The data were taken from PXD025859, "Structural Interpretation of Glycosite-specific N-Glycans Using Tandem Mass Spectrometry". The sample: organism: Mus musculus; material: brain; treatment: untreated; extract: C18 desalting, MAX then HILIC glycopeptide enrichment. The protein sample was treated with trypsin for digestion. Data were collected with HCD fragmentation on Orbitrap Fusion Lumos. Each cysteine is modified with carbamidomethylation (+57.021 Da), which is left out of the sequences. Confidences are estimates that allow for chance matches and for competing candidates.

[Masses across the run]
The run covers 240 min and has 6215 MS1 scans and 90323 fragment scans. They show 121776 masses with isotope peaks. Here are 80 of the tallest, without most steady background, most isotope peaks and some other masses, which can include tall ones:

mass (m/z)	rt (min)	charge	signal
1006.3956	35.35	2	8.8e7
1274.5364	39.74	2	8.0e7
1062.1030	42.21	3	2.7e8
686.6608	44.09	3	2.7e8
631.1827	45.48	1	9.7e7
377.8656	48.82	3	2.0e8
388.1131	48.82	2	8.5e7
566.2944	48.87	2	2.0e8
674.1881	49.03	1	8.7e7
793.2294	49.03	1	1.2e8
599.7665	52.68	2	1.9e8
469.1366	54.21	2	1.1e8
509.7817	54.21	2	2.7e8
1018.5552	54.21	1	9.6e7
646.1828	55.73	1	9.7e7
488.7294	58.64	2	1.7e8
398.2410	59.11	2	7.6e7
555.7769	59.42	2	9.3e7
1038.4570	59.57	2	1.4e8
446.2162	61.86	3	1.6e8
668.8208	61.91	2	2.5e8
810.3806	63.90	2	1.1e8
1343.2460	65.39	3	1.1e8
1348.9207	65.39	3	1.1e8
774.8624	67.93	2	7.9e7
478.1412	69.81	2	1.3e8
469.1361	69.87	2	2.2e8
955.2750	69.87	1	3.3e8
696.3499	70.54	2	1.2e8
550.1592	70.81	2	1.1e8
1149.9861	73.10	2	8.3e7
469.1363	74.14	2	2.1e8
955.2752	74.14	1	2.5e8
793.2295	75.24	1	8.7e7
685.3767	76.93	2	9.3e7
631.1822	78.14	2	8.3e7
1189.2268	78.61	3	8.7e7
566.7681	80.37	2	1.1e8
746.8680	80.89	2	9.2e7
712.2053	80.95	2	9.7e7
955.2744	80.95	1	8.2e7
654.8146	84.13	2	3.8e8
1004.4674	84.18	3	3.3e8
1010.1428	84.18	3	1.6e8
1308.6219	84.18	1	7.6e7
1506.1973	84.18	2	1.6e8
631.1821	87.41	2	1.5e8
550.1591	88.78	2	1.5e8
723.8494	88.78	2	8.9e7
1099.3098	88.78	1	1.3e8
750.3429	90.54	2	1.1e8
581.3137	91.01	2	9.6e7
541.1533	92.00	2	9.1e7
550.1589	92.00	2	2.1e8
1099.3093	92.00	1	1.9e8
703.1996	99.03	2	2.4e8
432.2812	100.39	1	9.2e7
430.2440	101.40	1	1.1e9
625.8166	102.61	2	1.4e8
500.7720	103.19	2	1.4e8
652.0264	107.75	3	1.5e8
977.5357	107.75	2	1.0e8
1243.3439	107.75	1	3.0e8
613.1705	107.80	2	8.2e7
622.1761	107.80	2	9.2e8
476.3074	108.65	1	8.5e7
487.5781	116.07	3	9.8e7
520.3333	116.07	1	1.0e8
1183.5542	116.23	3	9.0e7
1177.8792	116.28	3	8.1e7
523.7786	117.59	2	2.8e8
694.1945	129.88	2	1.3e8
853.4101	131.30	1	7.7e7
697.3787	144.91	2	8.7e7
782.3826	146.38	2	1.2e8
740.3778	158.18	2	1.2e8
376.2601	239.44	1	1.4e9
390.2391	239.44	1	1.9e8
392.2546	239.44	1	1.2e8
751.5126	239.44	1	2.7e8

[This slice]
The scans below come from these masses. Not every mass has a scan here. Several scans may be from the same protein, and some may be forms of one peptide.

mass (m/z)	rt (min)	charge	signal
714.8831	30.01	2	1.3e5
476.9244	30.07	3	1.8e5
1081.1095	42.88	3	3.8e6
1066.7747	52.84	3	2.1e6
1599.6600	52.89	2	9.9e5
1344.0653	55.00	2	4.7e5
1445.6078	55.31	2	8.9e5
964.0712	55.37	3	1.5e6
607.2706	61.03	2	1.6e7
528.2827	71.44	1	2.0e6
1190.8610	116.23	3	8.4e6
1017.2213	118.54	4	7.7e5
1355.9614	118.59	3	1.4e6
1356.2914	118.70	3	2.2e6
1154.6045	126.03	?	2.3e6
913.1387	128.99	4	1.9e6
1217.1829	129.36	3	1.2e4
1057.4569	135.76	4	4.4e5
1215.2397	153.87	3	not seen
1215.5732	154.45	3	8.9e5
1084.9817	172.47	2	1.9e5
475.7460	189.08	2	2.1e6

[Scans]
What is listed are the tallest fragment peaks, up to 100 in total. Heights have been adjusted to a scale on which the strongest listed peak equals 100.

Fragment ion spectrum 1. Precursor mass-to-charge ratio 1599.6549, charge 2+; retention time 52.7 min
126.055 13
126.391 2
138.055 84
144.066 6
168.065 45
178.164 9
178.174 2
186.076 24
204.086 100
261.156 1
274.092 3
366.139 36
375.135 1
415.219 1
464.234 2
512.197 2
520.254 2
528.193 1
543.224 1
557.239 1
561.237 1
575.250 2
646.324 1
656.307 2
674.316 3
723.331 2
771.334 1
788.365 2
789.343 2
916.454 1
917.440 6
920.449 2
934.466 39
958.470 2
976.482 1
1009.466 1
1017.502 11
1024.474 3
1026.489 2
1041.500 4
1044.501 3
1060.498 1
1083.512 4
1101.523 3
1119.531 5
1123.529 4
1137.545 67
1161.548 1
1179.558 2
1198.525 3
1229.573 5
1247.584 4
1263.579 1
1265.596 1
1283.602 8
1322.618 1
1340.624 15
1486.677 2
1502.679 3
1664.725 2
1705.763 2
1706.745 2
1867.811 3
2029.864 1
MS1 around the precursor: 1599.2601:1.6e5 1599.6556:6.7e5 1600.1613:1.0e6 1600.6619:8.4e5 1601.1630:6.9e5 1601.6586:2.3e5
Assigned peaks:
261.156 y2 +NK
520.254 y4 +CV
415.219 b4
575.250 b5 +C
674.316 b6 +V
788.365 b7 +N
557.239 b5-H2O
656.307 b6-H2O
771.334 b7-NH3
646.324 a6
138.055 HexNAc fragment
144.066 HexNAc fragment
168.065 HexNAc-2H2O
186.076 HexNAc-H2O
204.086 HexNAc
366.139 HexHexNAc
512.197 HexHexNAcFuc
528.193 Hex2HexNAc
934.466 Y0
1137.545 Y1
1283.602 Y1+Fuc
1340.624 Y2
1486.677 Y2+Fuc
1502.679 Y3
1664.725 Y4
375.135 internal VDC
Proposed peptide: LSVDCVNK carrying about 2264 Da of N-glycan of unsettled composition (90%)
Source protein: Isoform 2 of Synaptoporin (Synpr, Q8BGN8-2) (or a close relative)

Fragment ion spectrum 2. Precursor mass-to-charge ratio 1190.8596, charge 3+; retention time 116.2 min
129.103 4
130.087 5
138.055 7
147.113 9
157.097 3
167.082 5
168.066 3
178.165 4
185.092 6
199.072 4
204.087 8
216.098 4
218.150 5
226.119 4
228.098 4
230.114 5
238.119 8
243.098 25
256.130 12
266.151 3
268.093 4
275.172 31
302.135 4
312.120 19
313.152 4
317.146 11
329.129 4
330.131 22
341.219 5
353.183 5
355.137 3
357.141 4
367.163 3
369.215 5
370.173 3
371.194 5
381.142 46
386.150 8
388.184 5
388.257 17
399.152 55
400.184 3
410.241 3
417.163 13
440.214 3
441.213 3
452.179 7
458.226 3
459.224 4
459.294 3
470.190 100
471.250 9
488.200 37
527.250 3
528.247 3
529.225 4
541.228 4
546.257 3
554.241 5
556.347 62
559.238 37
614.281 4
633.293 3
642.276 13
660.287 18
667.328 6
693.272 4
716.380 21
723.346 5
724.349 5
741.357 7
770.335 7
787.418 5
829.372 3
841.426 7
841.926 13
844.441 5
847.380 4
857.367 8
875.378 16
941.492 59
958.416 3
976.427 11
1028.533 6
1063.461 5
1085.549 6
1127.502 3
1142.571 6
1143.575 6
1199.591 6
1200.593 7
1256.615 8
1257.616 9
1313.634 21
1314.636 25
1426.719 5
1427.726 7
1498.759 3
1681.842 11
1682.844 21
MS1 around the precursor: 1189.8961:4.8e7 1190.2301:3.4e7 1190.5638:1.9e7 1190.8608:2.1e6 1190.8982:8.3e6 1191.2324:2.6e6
Assigned peaks:
147.113 y1 +K
218.150 y2 +A
275.172 y3 +G
388.257 y4 +L
459.294 y5 +A
556.347 y6 +P
716.380 y7 +C
787.418 y8 +A
844.441 y9 +G
941.492 y10 +P
471.250 y10++
1028.533 y11 +S
1085.549 y12 +G
1142.571 y13 +G
1199.591 y14 +G
1256.615 y15 +G
1313.634 y16 +G
1426.719 y17 +L
1681.842 y20 +PSA
841.426 y20++
129.103 y1-H2O
130.087 y1-NH3
357.141 b4-H2O
216.098 internal SGA
226.119 internal PGA
230.114 internal SAA
238.119 internal PSA-H2O
256.130 internal PSA
313.152 internal SPGA
317.146 internal SSAA
329.129 internal ACP
369.215 internal PSAL
371.194 internal PSVS
386.150 internal PGAC
410.241 internal PALGA
458.226 internal PSVSS
554.241 internal PGACPA
841.926 y20++ isotope
1143.575 y13 isotope
1200.593 y14 isotope
1257.616 y15 isotope
1314.636 y16 isotope
1427.726 y17 isotope
1682.844 y20 isotope
Proposed peptide: AESSAATQS[+79.9663]PSVSSSSSGAEPSALGGGGGSPGACPALGAK isolated at M+1 (35%); AESSAAT[+79.9663]Q[+0.9840]SPSVSSSSSGAEPSALGGGGGSPGACPALGAK (25%); AESSAAT[+79.9663]QSPSVSSSSSGAEPSALGGGGGSPGACPALGAK isolated at M+1 (15%)
Source protein: Reticulon-3 (Rtn3, Q9ES97), if the peptide is right

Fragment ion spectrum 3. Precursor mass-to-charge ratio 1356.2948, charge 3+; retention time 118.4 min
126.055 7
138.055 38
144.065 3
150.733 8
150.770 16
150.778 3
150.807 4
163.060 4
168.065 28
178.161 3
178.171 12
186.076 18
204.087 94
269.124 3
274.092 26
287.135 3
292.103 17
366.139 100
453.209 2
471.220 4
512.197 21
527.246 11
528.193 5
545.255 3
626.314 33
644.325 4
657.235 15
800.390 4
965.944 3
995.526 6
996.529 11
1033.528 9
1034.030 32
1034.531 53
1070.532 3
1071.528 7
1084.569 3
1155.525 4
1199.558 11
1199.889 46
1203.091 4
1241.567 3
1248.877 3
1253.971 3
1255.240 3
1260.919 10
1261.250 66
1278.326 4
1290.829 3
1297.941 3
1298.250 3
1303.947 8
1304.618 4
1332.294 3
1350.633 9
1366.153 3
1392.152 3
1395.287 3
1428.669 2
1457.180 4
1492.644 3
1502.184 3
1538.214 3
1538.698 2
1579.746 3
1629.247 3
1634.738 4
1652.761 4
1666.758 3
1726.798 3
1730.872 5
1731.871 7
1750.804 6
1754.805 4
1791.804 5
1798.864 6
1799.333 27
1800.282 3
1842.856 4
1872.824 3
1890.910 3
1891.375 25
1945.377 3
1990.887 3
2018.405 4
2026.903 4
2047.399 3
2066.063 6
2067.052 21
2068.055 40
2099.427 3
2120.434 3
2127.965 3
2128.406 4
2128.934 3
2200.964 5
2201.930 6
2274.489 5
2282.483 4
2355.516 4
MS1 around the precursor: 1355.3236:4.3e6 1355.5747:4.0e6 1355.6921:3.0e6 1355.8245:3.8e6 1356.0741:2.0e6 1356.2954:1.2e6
Assigned peaks:
800.390 y7
1155.525 y10 +PEE
965.944 y17++
287.135 b3 +ASQ
471.220 b5 +PS
1945.377 y36-H2O++
269.124 b3-H2O
453.209 b5-H2O
Proposed peptide: ASQPSPPAQEAGYSTLAQSYTPDHPSELPEEPSSPQER isolated at M+1 (50%); ASQPSPPAQEAGYSTLAQ[+0.9840]SYTPDHPSELPEEPSSPQER (10%)
Deamidation and a 13C precursor both add about 1 Da.
Source protein: Microtubule-associated protein 2 (Map2, P20357), if the peptide is right

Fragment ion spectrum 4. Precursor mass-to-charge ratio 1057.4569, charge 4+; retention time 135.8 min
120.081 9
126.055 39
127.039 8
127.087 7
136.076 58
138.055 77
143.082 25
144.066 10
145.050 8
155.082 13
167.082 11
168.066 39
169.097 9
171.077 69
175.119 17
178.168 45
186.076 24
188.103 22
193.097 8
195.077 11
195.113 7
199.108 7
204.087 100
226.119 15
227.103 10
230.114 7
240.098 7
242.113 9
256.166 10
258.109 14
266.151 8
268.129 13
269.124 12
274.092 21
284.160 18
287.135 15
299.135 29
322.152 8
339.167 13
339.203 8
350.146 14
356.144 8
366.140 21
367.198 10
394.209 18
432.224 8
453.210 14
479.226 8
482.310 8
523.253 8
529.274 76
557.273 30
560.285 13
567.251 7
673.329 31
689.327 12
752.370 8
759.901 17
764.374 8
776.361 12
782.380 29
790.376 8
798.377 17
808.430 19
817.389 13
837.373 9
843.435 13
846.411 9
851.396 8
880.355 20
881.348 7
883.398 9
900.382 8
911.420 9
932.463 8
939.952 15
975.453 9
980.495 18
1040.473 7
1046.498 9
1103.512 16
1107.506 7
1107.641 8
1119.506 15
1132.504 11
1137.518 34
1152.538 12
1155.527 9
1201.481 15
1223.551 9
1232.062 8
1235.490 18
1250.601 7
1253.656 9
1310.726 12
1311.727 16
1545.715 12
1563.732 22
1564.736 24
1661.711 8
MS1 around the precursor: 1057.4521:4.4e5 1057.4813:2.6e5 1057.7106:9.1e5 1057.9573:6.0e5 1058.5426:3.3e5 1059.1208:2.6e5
Assigned peaks:
175.119 y1 +R
432.224 y3 +QE
529.274 y4 +P
880.355 y7 +PSS[+79.9663]
1235.490 y10 +PEE
1661.711 y14
287.135 b3 +ASQ
1201.481 b12
782.380 y7-H3PO4
911.420 y8-H3PO4
1040.473 y9-H3PO4
1137.518 y10-H3PO4
1250.601 y11-H3PO4
1563.732 y14-H3PO4
1132.504 y20-H3PO4++
1232.062 y22-H3PO4++
269.124 b3-H2O
453.210 b5-H3PO4
846.411 b9-H3PO4
975.453 b10-H3PO4
1046.498 b11-H3PO4
1103.512 b12-H3PO4
240.098 internal EAG-H2O
258.109 internal EAG
266.151 internal PPA
322.152 internal HPS
350.146 internal PDH
356.144 internal PEE
394.209 internal PPAQ
523.253 internal PPAQE
136.076 imm Y
1564.736 y14-H3PO4 isotope
Proposed peptide: ASQPS[+79.9663]PPAQEAGYSTLAQSYTPDHPSELPEEPSS[+79.9663]PQER isolated at M+1 (60%); ASQPS[+79.9663]PPAQEAGYSTLAQSYTPDHPSELPEEPS[+79.9663]SPQER isolated at M+1 (20%)
The doubt is over which residue is modified.
Source protein: Microtubule-associated protein 2 (Map2, P20357), if the peptide is right

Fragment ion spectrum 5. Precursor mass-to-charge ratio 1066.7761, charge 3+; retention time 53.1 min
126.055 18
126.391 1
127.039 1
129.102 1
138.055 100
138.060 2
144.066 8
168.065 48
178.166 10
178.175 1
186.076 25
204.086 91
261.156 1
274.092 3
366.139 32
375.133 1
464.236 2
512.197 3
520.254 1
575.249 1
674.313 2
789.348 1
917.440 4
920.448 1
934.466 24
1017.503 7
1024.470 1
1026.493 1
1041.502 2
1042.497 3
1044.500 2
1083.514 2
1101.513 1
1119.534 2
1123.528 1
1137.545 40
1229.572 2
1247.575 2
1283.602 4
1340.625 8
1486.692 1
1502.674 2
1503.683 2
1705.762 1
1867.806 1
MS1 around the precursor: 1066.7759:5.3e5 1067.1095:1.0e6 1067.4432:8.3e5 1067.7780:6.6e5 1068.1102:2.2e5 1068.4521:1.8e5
Assigned peaks:
261.156 y2 +NK
520.254 y4 +CV
575.249 b5
674.313 b6 +V
129.102 y1-H2O
138.055 HexNAc fragment
144.066 HexNAc fragment
168.065 HexNAc-2H2O
186.076 HexNAc-H2O
204.086 HexNAc
366.139 HexHexNAc
512.197 HexHexNAcFuc
934.466 Y0
1137.545 Y1
1283.602 Y1+Fuc
1340.625 Y2
1486.692 Y2+Fuc
1502.674 Y3
375.133 internal VDC
1503.683 Y3 isotope
Proposed peptide: LSVDCVNK, glycosylated (about 2264 Da of glycan, composition uncertain) (90%)
Source protein: Isoform 2 of Synaptoporin (Synpr, Q8BGN8-2) (or a close relative)

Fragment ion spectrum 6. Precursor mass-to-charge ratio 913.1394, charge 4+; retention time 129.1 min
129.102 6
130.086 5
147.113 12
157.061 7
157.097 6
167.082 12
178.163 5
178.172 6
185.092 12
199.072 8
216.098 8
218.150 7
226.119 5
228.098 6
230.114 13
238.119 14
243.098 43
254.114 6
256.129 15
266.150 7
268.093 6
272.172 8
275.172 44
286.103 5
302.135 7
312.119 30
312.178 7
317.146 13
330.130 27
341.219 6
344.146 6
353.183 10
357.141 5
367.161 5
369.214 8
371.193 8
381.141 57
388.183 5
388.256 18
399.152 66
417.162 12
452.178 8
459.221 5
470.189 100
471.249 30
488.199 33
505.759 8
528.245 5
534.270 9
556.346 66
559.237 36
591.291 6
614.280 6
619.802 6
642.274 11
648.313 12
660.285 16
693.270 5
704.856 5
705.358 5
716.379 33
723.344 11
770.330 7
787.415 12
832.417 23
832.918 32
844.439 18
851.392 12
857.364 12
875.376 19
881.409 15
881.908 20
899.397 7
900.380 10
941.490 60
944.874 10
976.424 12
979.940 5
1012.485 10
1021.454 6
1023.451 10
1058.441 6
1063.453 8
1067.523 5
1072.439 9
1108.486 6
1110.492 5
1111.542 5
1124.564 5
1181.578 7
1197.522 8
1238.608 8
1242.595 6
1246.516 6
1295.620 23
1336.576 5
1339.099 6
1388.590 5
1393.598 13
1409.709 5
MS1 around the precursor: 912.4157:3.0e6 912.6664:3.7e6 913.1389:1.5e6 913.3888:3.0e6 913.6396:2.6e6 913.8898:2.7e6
Assigned peaks:
147.113 y1 +K
218.150 y2 +A
275.172 y3 +G
388.256 y4 +L
556.346 y6 +PA
716.379 y7 +C
787.415 y8 +A
844.439 y9 +G
941.490 y10 +P
471.249 y10++
1108.486 y11 +S[+79.9663]
1336.576 y15
1393.598 y16 +G
881.409 y20++
129.102 y1-H2O
130.086 y1-NH3
505.759 y11-H3PO4++
1067.523 y12-H3PO4
534.270 y12-H3PO4++
1124.564 y13-H3PO4
1181.578 y14-H3PO4
591.291 y14-H3PO4++
1238.608 y15-H3PO4
619.802 y15-H3PO4++
1295.620 y16-H3PO4
648.313 y16-H3PO4++
704.856 y17-H3PO4++
832.417 y20-H3PO4++
357.141 b4-H2O
216.098 internal SGA
226.119 internal PGA
230.114 internal SAA
238.119 internal PSA-H2O
256.129 internal PSA
317.146 internal SSAA
369.214 internal PSAL
371.193 internal PSVS
705.358 y17-H3PO4++ isotope
832.918 y20-H3PO4++ isotope
881.908 y20++ isotope
Proposed peptide: AESSAATQS[+79.9663]PSVSSSSSGAEPSALGGGGGS[+79.9663]PGACPALGAK (55%); AESS[+79.9663]AATQSPSVSSSSSGAEPSALGGGGGS[+79.9663]PGACPALGAK (10%); AESSAAT[+79.9663]QSPSVSSSSSGAEPSALGGGGGS[+79.9663]PGACPALGAK (5%); AESSAATQSPS[+79.9663]VSSSSSGAEPSALGGGGGS[+79.9663]PGACPALGAK (5%)
The doubt is over which residue is modified.
Source protein: Reticulon-3 (Rtn3, Q9ES97), if the peptide is right

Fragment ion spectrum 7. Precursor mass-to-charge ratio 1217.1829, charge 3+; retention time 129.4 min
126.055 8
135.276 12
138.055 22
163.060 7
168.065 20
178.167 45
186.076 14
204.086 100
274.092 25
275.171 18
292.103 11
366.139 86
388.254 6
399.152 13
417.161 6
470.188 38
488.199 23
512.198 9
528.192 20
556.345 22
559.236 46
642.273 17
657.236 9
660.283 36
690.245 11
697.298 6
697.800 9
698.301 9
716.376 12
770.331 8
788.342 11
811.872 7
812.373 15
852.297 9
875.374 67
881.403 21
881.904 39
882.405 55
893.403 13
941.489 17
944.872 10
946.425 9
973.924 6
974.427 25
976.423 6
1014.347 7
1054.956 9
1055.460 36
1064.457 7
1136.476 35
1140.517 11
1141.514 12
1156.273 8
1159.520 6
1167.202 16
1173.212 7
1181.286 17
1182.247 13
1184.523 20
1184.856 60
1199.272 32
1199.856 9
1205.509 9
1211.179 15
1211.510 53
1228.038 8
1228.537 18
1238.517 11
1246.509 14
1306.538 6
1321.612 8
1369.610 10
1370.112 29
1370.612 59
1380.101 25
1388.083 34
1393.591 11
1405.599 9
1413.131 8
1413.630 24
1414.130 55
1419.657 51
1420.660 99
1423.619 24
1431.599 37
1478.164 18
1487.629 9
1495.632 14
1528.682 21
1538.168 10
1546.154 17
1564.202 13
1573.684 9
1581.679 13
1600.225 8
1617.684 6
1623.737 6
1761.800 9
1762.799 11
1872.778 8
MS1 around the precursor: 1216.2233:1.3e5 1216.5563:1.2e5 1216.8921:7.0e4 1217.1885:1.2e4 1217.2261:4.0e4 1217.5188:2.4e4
Assigned peaks:
275.171 y3 +GAK
388.254 y4 +L
556.345 y6 +PA
716.376 y7 +C
941.489 y10 +PGA
1393.591 y16
697.298 y16++
1761.800 y20
881.403 y20++
1205.509 y13-NH3
660.283 y15-NH3++
1184.523 p-H3PO4+++
1211.179 p-H2O+++
1211.510 p-NH3+++
697.800 y16++ isotope
698.301 y16++ 2nd isotope
881.904 y20++ isotope
882.405 y20++ 2nd isotope
1184.856 p-H3PO4+++ isotope
1762.799 y20 isotope
Proposed peptide: AESSAATQS[+79.9663]PSVSSSSSGAEPSALGGGGGS[+79.9663]PGACPALGAK (40%); AESSAAT[+79.9663]QSPSVSSSSSGAEPSALGGGGGS[+79.9663]PGACPALGAK (5%)
The doubt is over which residue is modified.
Source protein: Reticulon-3 (Rtn3, Q9ES97), if the peptide is right

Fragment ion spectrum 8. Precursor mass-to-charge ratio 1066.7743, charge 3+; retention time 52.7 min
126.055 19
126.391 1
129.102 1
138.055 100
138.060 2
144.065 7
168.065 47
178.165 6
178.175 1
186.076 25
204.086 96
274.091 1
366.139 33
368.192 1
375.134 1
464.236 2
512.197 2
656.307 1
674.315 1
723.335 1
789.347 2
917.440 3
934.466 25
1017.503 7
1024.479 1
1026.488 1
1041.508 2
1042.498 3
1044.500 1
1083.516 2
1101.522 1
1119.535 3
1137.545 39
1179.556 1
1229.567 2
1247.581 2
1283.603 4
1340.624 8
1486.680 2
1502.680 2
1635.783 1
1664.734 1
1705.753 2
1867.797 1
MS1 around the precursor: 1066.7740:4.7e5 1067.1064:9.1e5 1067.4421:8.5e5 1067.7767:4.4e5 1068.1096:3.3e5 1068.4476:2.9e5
Assigned peaks: none made
Proposed peptide: no confident match

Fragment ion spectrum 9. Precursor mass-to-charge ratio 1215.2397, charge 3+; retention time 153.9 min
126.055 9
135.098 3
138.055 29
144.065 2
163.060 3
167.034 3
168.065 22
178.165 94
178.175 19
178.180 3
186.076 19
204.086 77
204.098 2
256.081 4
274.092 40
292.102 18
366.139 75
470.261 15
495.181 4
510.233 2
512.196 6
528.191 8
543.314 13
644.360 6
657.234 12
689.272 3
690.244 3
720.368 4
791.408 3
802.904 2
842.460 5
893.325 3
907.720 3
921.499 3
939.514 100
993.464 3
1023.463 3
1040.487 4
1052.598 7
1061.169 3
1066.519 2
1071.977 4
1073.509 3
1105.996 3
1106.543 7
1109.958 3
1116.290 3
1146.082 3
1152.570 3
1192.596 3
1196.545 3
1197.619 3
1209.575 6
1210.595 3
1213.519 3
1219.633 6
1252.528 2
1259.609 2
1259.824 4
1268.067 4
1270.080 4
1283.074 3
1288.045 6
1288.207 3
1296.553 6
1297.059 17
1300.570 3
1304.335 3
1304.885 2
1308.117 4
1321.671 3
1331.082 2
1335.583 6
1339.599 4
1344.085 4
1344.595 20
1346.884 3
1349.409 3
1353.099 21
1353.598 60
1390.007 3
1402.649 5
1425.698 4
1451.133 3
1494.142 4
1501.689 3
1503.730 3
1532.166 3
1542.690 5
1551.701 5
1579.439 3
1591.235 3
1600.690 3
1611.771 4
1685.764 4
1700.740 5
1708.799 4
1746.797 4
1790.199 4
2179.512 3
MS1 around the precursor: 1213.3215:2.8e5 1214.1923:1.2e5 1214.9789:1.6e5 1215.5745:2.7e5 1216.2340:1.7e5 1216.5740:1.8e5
Assigned peaks:
543.314 y5
644.360 y6 +T
842.460 y8 +PT
939.514 y9 +P
470.261 y9++
1052.598 y10 +L
1746.797 y16
510.233 b5
720.368 b7 +PL
791.408 b8 +A
993.464 b10 +SD
1106.543 b11 +I
1219.633 b12 +L
1296.553 b25++
1353.099 b26++ +L
921.499 y9-H2O
292.102 b3-H2O
802.904 b16-H2O++
1288.045 b25-NH3++
1344.085 b26-H2O++
1344.595 b26-NH3++
1542.690 b30-NH3++
1353.598 b26++ isotope
Proposed peptide: GHDLSPLASDILTNTSGSMDEGDDYLPPTTPAVEK (90%)
Source protein: Microtubule-associated protein 2 (Map2, P20357)

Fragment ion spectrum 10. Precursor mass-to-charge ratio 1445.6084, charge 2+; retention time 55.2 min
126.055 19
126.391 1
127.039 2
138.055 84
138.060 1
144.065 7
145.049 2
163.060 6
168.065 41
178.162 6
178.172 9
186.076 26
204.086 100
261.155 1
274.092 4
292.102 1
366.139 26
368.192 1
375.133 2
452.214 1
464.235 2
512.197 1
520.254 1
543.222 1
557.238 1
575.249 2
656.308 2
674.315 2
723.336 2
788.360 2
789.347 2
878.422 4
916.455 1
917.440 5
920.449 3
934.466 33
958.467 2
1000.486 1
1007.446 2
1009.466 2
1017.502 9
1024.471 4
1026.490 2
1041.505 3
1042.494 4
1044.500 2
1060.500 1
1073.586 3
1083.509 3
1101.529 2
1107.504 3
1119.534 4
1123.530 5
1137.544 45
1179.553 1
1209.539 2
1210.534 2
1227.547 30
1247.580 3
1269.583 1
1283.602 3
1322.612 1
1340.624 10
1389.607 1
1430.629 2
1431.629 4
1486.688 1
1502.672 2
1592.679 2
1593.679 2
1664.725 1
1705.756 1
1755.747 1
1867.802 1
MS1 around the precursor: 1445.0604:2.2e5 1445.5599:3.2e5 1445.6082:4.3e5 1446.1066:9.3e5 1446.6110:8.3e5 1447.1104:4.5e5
Assigned peaks:
261.155 y2 +NK
520.254 y4 +CV
575.249 b5
674.315 b6 +V
788.360 b7 +N
557.238 b5-H2O
656.308 b6-H2O
138.055 HexNAc fragment
144.065 HexNAc fragment
168.065 HexNAc-2H2O
186.076 HexNAc-H2O
204.086 HexNAc
366.139 HexHexNAc
512.197 HexHexNAcFuc
934.466 Y0
1137.544 Y1
1283.602 Y1+Fuc
1340.624 Y2
1486.688 Y2+Fuc
1502.672 Y3
1664.725 Y4
375.133 internal VDC
Proposed peptide: LSVDCVNK carrying about 1956 Da of N-glycan of unsettled composition (90%)
Source protein: Isoform 2 of Synaptoporin (Synpr, Q8BGN8-2) (or a close relative)

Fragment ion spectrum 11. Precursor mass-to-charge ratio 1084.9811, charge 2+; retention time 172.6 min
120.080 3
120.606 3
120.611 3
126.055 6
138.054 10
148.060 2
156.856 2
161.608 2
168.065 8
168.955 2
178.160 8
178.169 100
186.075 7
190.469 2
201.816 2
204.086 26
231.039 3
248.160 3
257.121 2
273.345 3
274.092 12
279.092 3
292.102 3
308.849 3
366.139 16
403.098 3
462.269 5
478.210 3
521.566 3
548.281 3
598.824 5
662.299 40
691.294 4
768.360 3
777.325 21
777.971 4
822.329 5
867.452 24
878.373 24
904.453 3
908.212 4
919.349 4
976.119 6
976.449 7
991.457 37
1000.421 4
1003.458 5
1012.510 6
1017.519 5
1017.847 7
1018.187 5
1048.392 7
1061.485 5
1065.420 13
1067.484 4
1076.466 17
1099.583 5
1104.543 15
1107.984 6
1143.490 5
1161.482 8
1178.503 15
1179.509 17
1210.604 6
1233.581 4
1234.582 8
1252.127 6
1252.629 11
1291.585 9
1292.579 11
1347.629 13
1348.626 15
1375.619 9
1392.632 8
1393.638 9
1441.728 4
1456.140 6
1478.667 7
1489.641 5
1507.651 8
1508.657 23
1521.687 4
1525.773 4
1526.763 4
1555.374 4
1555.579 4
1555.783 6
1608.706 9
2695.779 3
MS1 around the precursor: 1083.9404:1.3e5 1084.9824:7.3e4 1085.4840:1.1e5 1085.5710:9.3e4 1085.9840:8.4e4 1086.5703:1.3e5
Assigned peaks:
248.160 y2 +TK
478.210 y4 +DD
662.299 y6 +PS
777.325 y7 +D
878.373 y8 +T
991.457 y9 +L
1104.543 y10 +I
1233.581 y11 +E
1347.629 y12 +N
1478.667 y13 +M
691.294 b6
822.329 b7 +M
1065.420 b9 +NE
1178.503 b10 +I
1291.585 b11 +L
1392.632 b12 +T
1507.651 b13 +D
919.349 b8-NH3
1048.392 b9-NH3
1161.482 b10-NH3
1375.619 b12-NH3
1489.641 b13-H2O
1076.466 p-NH3++
120.080 imm F
1179.509 b10 isotope
1292.579 b11 isotope
1348.626 y12 isotope
1393.638 b12 isotope
Proposed peptide: GLFDEEMNEILTDPSDDTK (99%)
Source protein: Plectin (Plec, Q9QXS1)

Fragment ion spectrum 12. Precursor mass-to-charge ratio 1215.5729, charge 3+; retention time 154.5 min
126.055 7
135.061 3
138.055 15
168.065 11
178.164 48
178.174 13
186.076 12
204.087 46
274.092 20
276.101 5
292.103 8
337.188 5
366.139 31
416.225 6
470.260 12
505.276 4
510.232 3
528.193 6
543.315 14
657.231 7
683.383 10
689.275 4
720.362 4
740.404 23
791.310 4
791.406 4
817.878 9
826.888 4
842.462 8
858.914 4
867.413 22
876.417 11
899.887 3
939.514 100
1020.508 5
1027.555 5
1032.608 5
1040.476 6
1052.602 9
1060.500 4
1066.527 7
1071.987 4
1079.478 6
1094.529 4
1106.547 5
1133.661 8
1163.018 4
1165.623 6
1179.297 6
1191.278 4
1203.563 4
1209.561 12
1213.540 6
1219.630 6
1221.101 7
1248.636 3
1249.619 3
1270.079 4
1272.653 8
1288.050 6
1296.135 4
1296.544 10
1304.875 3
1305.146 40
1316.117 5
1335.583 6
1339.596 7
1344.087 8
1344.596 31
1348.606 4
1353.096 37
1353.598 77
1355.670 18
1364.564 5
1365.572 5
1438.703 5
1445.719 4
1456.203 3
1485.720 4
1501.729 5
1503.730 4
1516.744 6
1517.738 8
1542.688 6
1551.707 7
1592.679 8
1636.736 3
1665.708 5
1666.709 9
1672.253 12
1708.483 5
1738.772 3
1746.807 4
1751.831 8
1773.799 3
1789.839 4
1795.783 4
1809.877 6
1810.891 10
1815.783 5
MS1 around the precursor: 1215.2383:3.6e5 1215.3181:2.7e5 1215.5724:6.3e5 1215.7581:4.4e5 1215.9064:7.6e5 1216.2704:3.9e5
Assigned peaks:
543.315 y5
842.462 y8 +PTT
939.514 y9 +P
470.260 y9++
1052.602 y10 +L
1445.719 y13 +DDY
1746.807 y16 +DEG
510.232 b5
720.362 b7 +PL
791.406 b8 +A
1106.547 b11 +SDI
1219.630 b12 +L
1296.544 b25++
1353.096 b26++ +L
1485.720 y14-NH3
292.103 b3-H2O
1288.050 b25-NH3++
1344.087 b26-H2O++
1344.596 b26-NH3++
1542.688 b30-NH3++
1209.561 p-NH3+++
276.101 internal GSM
1353.598 b26++ isotope
Proposed peptide: GHDLSPLASDILTNTSGSMDEGDDYLPPTTPAVEK isolated at M+1 (60%); GHDLSPLASDILTN[+0.9840]TSGSMDEGDDYLPPTTPAVEK (25%)
Deamidation and a 13C precursor both add about 1 Da.
Source protein: Microtubule-associated protein 2 (Map2, P20357)

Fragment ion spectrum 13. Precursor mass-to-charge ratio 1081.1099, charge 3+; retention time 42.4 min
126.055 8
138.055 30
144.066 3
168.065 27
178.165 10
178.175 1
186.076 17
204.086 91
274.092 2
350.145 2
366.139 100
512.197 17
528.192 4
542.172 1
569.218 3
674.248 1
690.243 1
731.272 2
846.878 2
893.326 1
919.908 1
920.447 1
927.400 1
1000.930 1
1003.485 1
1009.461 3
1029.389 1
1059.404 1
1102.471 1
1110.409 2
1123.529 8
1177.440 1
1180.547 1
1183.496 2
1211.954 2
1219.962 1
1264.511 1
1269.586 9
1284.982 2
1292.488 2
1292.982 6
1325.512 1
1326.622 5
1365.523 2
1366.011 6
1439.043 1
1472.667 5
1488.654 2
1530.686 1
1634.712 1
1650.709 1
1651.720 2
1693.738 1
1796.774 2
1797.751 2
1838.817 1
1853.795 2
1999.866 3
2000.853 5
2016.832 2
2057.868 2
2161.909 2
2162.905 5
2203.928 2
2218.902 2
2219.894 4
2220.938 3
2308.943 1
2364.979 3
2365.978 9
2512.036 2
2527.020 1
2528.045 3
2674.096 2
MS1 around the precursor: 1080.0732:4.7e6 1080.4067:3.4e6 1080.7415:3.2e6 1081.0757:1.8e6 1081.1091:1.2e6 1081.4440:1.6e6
Assigned peaks:
1219.962 y26-H2O++
1123.529 b13-H2O
1472.667 b17-NH3
Proposed peptide: SGSAPSGGPSRLSSSSSSESGSSSSSGSSSDSSDSE (40%)

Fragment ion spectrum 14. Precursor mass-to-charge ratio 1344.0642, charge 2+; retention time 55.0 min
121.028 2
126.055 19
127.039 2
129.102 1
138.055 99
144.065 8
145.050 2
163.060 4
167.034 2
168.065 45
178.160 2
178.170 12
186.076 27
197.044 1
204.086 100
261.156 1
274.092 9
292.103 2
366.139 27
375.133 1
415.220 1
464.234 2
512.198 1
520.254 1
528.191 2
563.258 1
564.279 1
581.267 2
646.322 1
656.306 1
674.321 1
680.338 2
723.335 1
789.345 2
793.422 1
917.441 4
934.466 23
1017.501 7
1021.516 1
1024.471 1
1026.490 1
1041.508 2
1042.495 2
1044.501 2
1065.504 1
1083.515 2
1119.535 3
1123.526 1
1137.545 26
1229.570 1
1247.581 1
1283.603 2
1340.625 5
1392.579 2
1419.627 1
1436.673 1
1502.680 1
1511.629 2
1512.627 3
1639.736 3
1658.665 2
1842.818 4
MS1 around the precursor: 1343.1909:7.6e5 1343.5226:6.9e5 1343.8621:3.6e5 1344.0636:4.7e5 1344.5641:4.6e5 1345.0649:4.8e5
Assigned peaks:
261.156 y2 +NK
520.254 y4 +CV
415.220 b4
674.321 b6 +CV
129.102 y1-H2O
656.306 b6-H2O
646.322 a6
138.055 HexNAc fragment
144.065 HexNAc fragment
168.065 HexNAc-2H2O
186.076 HexNAc-H2O
204.086 HexNAc
366.139 HexHexNAc
512.198 HexHexNAcFuc
528.191 Hex2HexNAc
934.466 Y0
1137.545 Y1
1283.603 Y1+Fuc
1340.625 Y2
1502.680 Y3
375.133 internal VDC
Proposed peptide: LSVDCVNK carrying about 1753 Da of N-glycan of unsettled composition (90%)
Source protein: Isoform 2 of Synaptoporin (Synpr, Q8BGN8-2) (or a close relative)

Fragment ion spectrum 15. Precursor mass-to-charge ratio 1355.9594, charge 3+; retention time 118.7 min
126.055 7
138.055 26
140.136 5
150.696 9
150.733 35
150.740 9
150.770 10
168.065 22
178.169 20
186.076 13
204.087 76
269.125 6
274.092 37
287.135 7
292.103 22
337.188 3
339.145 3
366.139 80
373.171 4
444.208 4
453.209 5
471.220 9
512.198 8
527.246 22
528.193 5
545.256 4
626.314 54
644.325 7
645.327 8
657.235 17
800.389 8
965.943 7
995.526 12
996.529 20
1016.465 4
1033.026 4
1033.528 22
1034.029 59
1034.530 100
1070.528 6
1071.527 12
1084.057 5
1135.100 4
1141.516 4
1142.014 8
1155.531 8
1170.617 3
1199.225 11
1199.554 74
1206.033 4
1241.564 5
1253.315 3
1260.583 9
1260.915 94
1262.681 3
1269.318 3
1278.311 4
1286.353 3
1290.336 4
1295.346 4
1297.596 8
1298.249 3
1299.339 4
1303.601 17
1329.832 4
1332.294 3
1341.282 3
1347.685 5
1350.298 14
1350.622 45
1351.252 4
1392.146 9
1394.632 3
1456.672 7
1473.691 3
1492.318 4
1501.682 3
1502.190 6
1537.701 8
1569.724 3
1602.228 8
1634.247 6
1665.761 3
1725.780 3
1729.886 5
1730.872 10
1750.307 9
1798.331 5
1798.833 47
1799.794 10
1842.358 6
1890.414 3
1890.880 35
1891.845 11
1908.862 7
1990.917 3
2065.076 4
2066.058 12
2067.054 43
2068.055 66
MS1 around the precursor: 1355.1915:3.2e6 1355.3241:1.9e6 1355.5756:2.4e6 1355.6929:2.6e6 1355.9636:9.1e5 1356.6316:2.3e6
Assigned peaks:
800.389 y7
1155.531 y10 +PEE
965.943 y17++
1016.465 y18++ +T
1141.516 y20++ +SY
1297.596 y23++ +LAQ
1501.682 y27++
1665.761 y30++ +QEA
1798.331 y33++ +PPA
1260.583 y35+++ +PS
287.135 b3 +ASQ
471.220 b5 +PS
1725.780 b33++
269.125 b3-H2O
453.209 b5-H2O
1350.298 p-NH3+++
1142.014 y20++ isotope
1350.622 p-NH3+++ isotope
1502.190 y27++ isotope
Proposed peptide: ASQPSPPAQEAGYSTLAQSYTPDHPSELPEEPSSPQER (90%)
Source protein: Microtubule-associated protein 2 (Map2, P20357)

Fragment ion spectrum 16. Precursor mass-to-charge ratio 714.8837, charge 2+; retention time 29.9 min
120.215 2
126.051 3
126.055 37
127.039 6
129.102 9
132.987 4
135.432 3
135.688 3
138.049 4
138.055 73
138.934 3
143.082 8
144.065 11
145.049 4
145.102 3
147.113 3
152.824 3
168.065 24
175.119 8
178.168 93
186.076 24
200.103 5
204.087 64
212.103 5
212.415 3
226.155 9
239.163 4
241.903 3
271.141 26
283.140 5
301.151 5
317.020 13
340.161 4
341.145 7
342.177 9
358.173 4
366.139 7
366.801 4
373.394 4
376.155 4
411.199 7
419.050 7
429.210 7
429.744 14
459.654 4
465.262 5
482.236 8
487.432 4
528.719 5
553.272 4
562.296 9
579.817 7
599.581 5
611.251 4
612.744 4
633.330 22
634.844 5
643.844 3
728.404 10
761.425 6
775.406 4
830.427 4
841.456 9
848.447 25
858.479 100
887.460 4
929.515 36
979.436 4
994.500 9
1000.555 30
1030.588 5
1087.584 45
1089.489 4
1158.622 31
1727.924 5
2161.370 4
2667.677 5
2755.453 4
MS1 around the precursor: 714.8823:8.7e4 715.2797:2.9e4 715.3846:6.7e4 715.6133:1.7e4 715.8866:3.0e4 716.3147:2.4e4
Assigned peaks:
175.119 y1 +R
562.296 y6
633.330 y7 +A
761.425 y8 +K
858.479 y9 +P
429.744 y9++
929.515 y10 +A
465.262 y10++
1000.555 y11 +A
1087.584 y12 +S
1158.622 y13 +A
579.817 y13++
643.844 y14++ +Q
143.082 b2 +AA
271.141 b3 +Q
342.177 b4 +A
429.210 b5 +S
841.456 y9-NH3
634.844 y14-H2O++
411.199 b5-H2O
482.236 b6-H2O
553.272 b7-H2O
200.103 internal AQ
226.155 internal PK
301.151 internal ASAA
358.173 internal AQAS
Proposed peptide: AAQASAAPKAGTATGR (99%)
Source protein: ATP synthase F(1) complex catalytic subunit beta, mitochondrial (Atp5f1b, P56480)

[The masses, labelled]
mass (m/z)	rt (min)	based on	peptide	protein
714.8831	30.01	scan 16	AAQASAAPKAGTATGR	Atp5f1b
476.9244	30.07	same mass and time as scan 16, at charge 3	AAQASAAPKAGTATGR	Atp5f1b
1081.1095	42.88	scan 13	SGSAPSGGPSRLSSSSSSESGSSSSSGSSSDSSDSE (only a guess)	-
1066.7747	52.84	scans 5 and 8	LSVDCVNK plus an N-glycan near 2264 Da; its composition is open	Synpr (or a close relative)
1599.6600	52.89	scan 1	LSVDCVNK with an N-glycan of about 2264 Da, composition not settled	Synpr (or a close relative)
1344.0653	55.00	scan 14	LSVDCVNK with an N-glycan of about 1753 Da, composition not settled	Synpr (or a close relative)
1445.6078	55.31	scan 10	LSVDCVNK, glycosylated (about 1956 Da of glycan, composition uncertain)	Synpr (or a close relative)
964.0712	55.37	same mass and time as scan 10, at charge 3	LSVDCVNK plus an N-glycan near 1956 Da; its composition is open	Synpr (or a close relative)
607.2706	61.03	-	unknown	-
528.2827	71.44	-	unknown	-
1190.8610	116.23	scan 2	AESSAATQS[+79.9663]PSVSSSSSGAEPSALGGGGGSPGACPALGAK isolated at M+1 (only a guess)	Rtn3, if the peptide is right
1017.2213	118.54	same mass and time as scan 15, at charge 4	ASQPSPPAQEAGYSTLAQSYTPDHPSELPEEPSSPQER	Map2
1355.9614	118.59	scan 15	ASQPSPPAQEAGYSTLAQSYTPDHPSELPEEPSSPQER	Map2
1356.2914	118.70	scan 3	ASQPSPPAQEAGYSTLAQSYTPDHPSELPEEPSSPQER isolated at M+1 (only a guess)	Map2, if the peptide is right
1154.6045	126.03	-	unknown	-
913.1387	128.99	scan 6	AESSAATQS[+79.9663]PSVSSSSSGAEPSALGGGGGS[+79.9663]PGACPALGAK (uncertain)	Rtn3, if the peptide is right
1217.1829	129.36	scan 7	AESSAATQS[+79.9663]PSVSSSSSGAEPSALGGGGGS[+79.9663]PGACPALGAK (only a guess)	Rtn3, if the peptide is right
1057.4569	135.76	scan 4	ASQPS[+79.9663]PPAQEAGYSTLAQSYTPDHPSELPEEPSS[+79.9663]PQER isolated at M+1 (uncertain)	Map2, if the peptide is right
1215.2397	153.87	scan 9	GHDLSPLASDILTNTSGSMDEGDDYLPPTTPAVEK	Map2
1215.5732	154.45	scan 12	GHDLSPLASDILTNTSGSMDEGDDYLPPTTPAVEK isolated at M+1 (uncertain)	Map2
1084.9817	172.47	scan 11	GLFDEEMNEILTDPSDDTK	Plec
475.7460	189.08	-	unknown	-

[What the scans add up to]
- Scans 9, 12 and 15: 2 peptides of Microtubule-associated protein 2 (Map2, P20357). These scans cover residues 622-659 and 722-756 of its 1828 residues. Scans 3 and 4 may belong here too.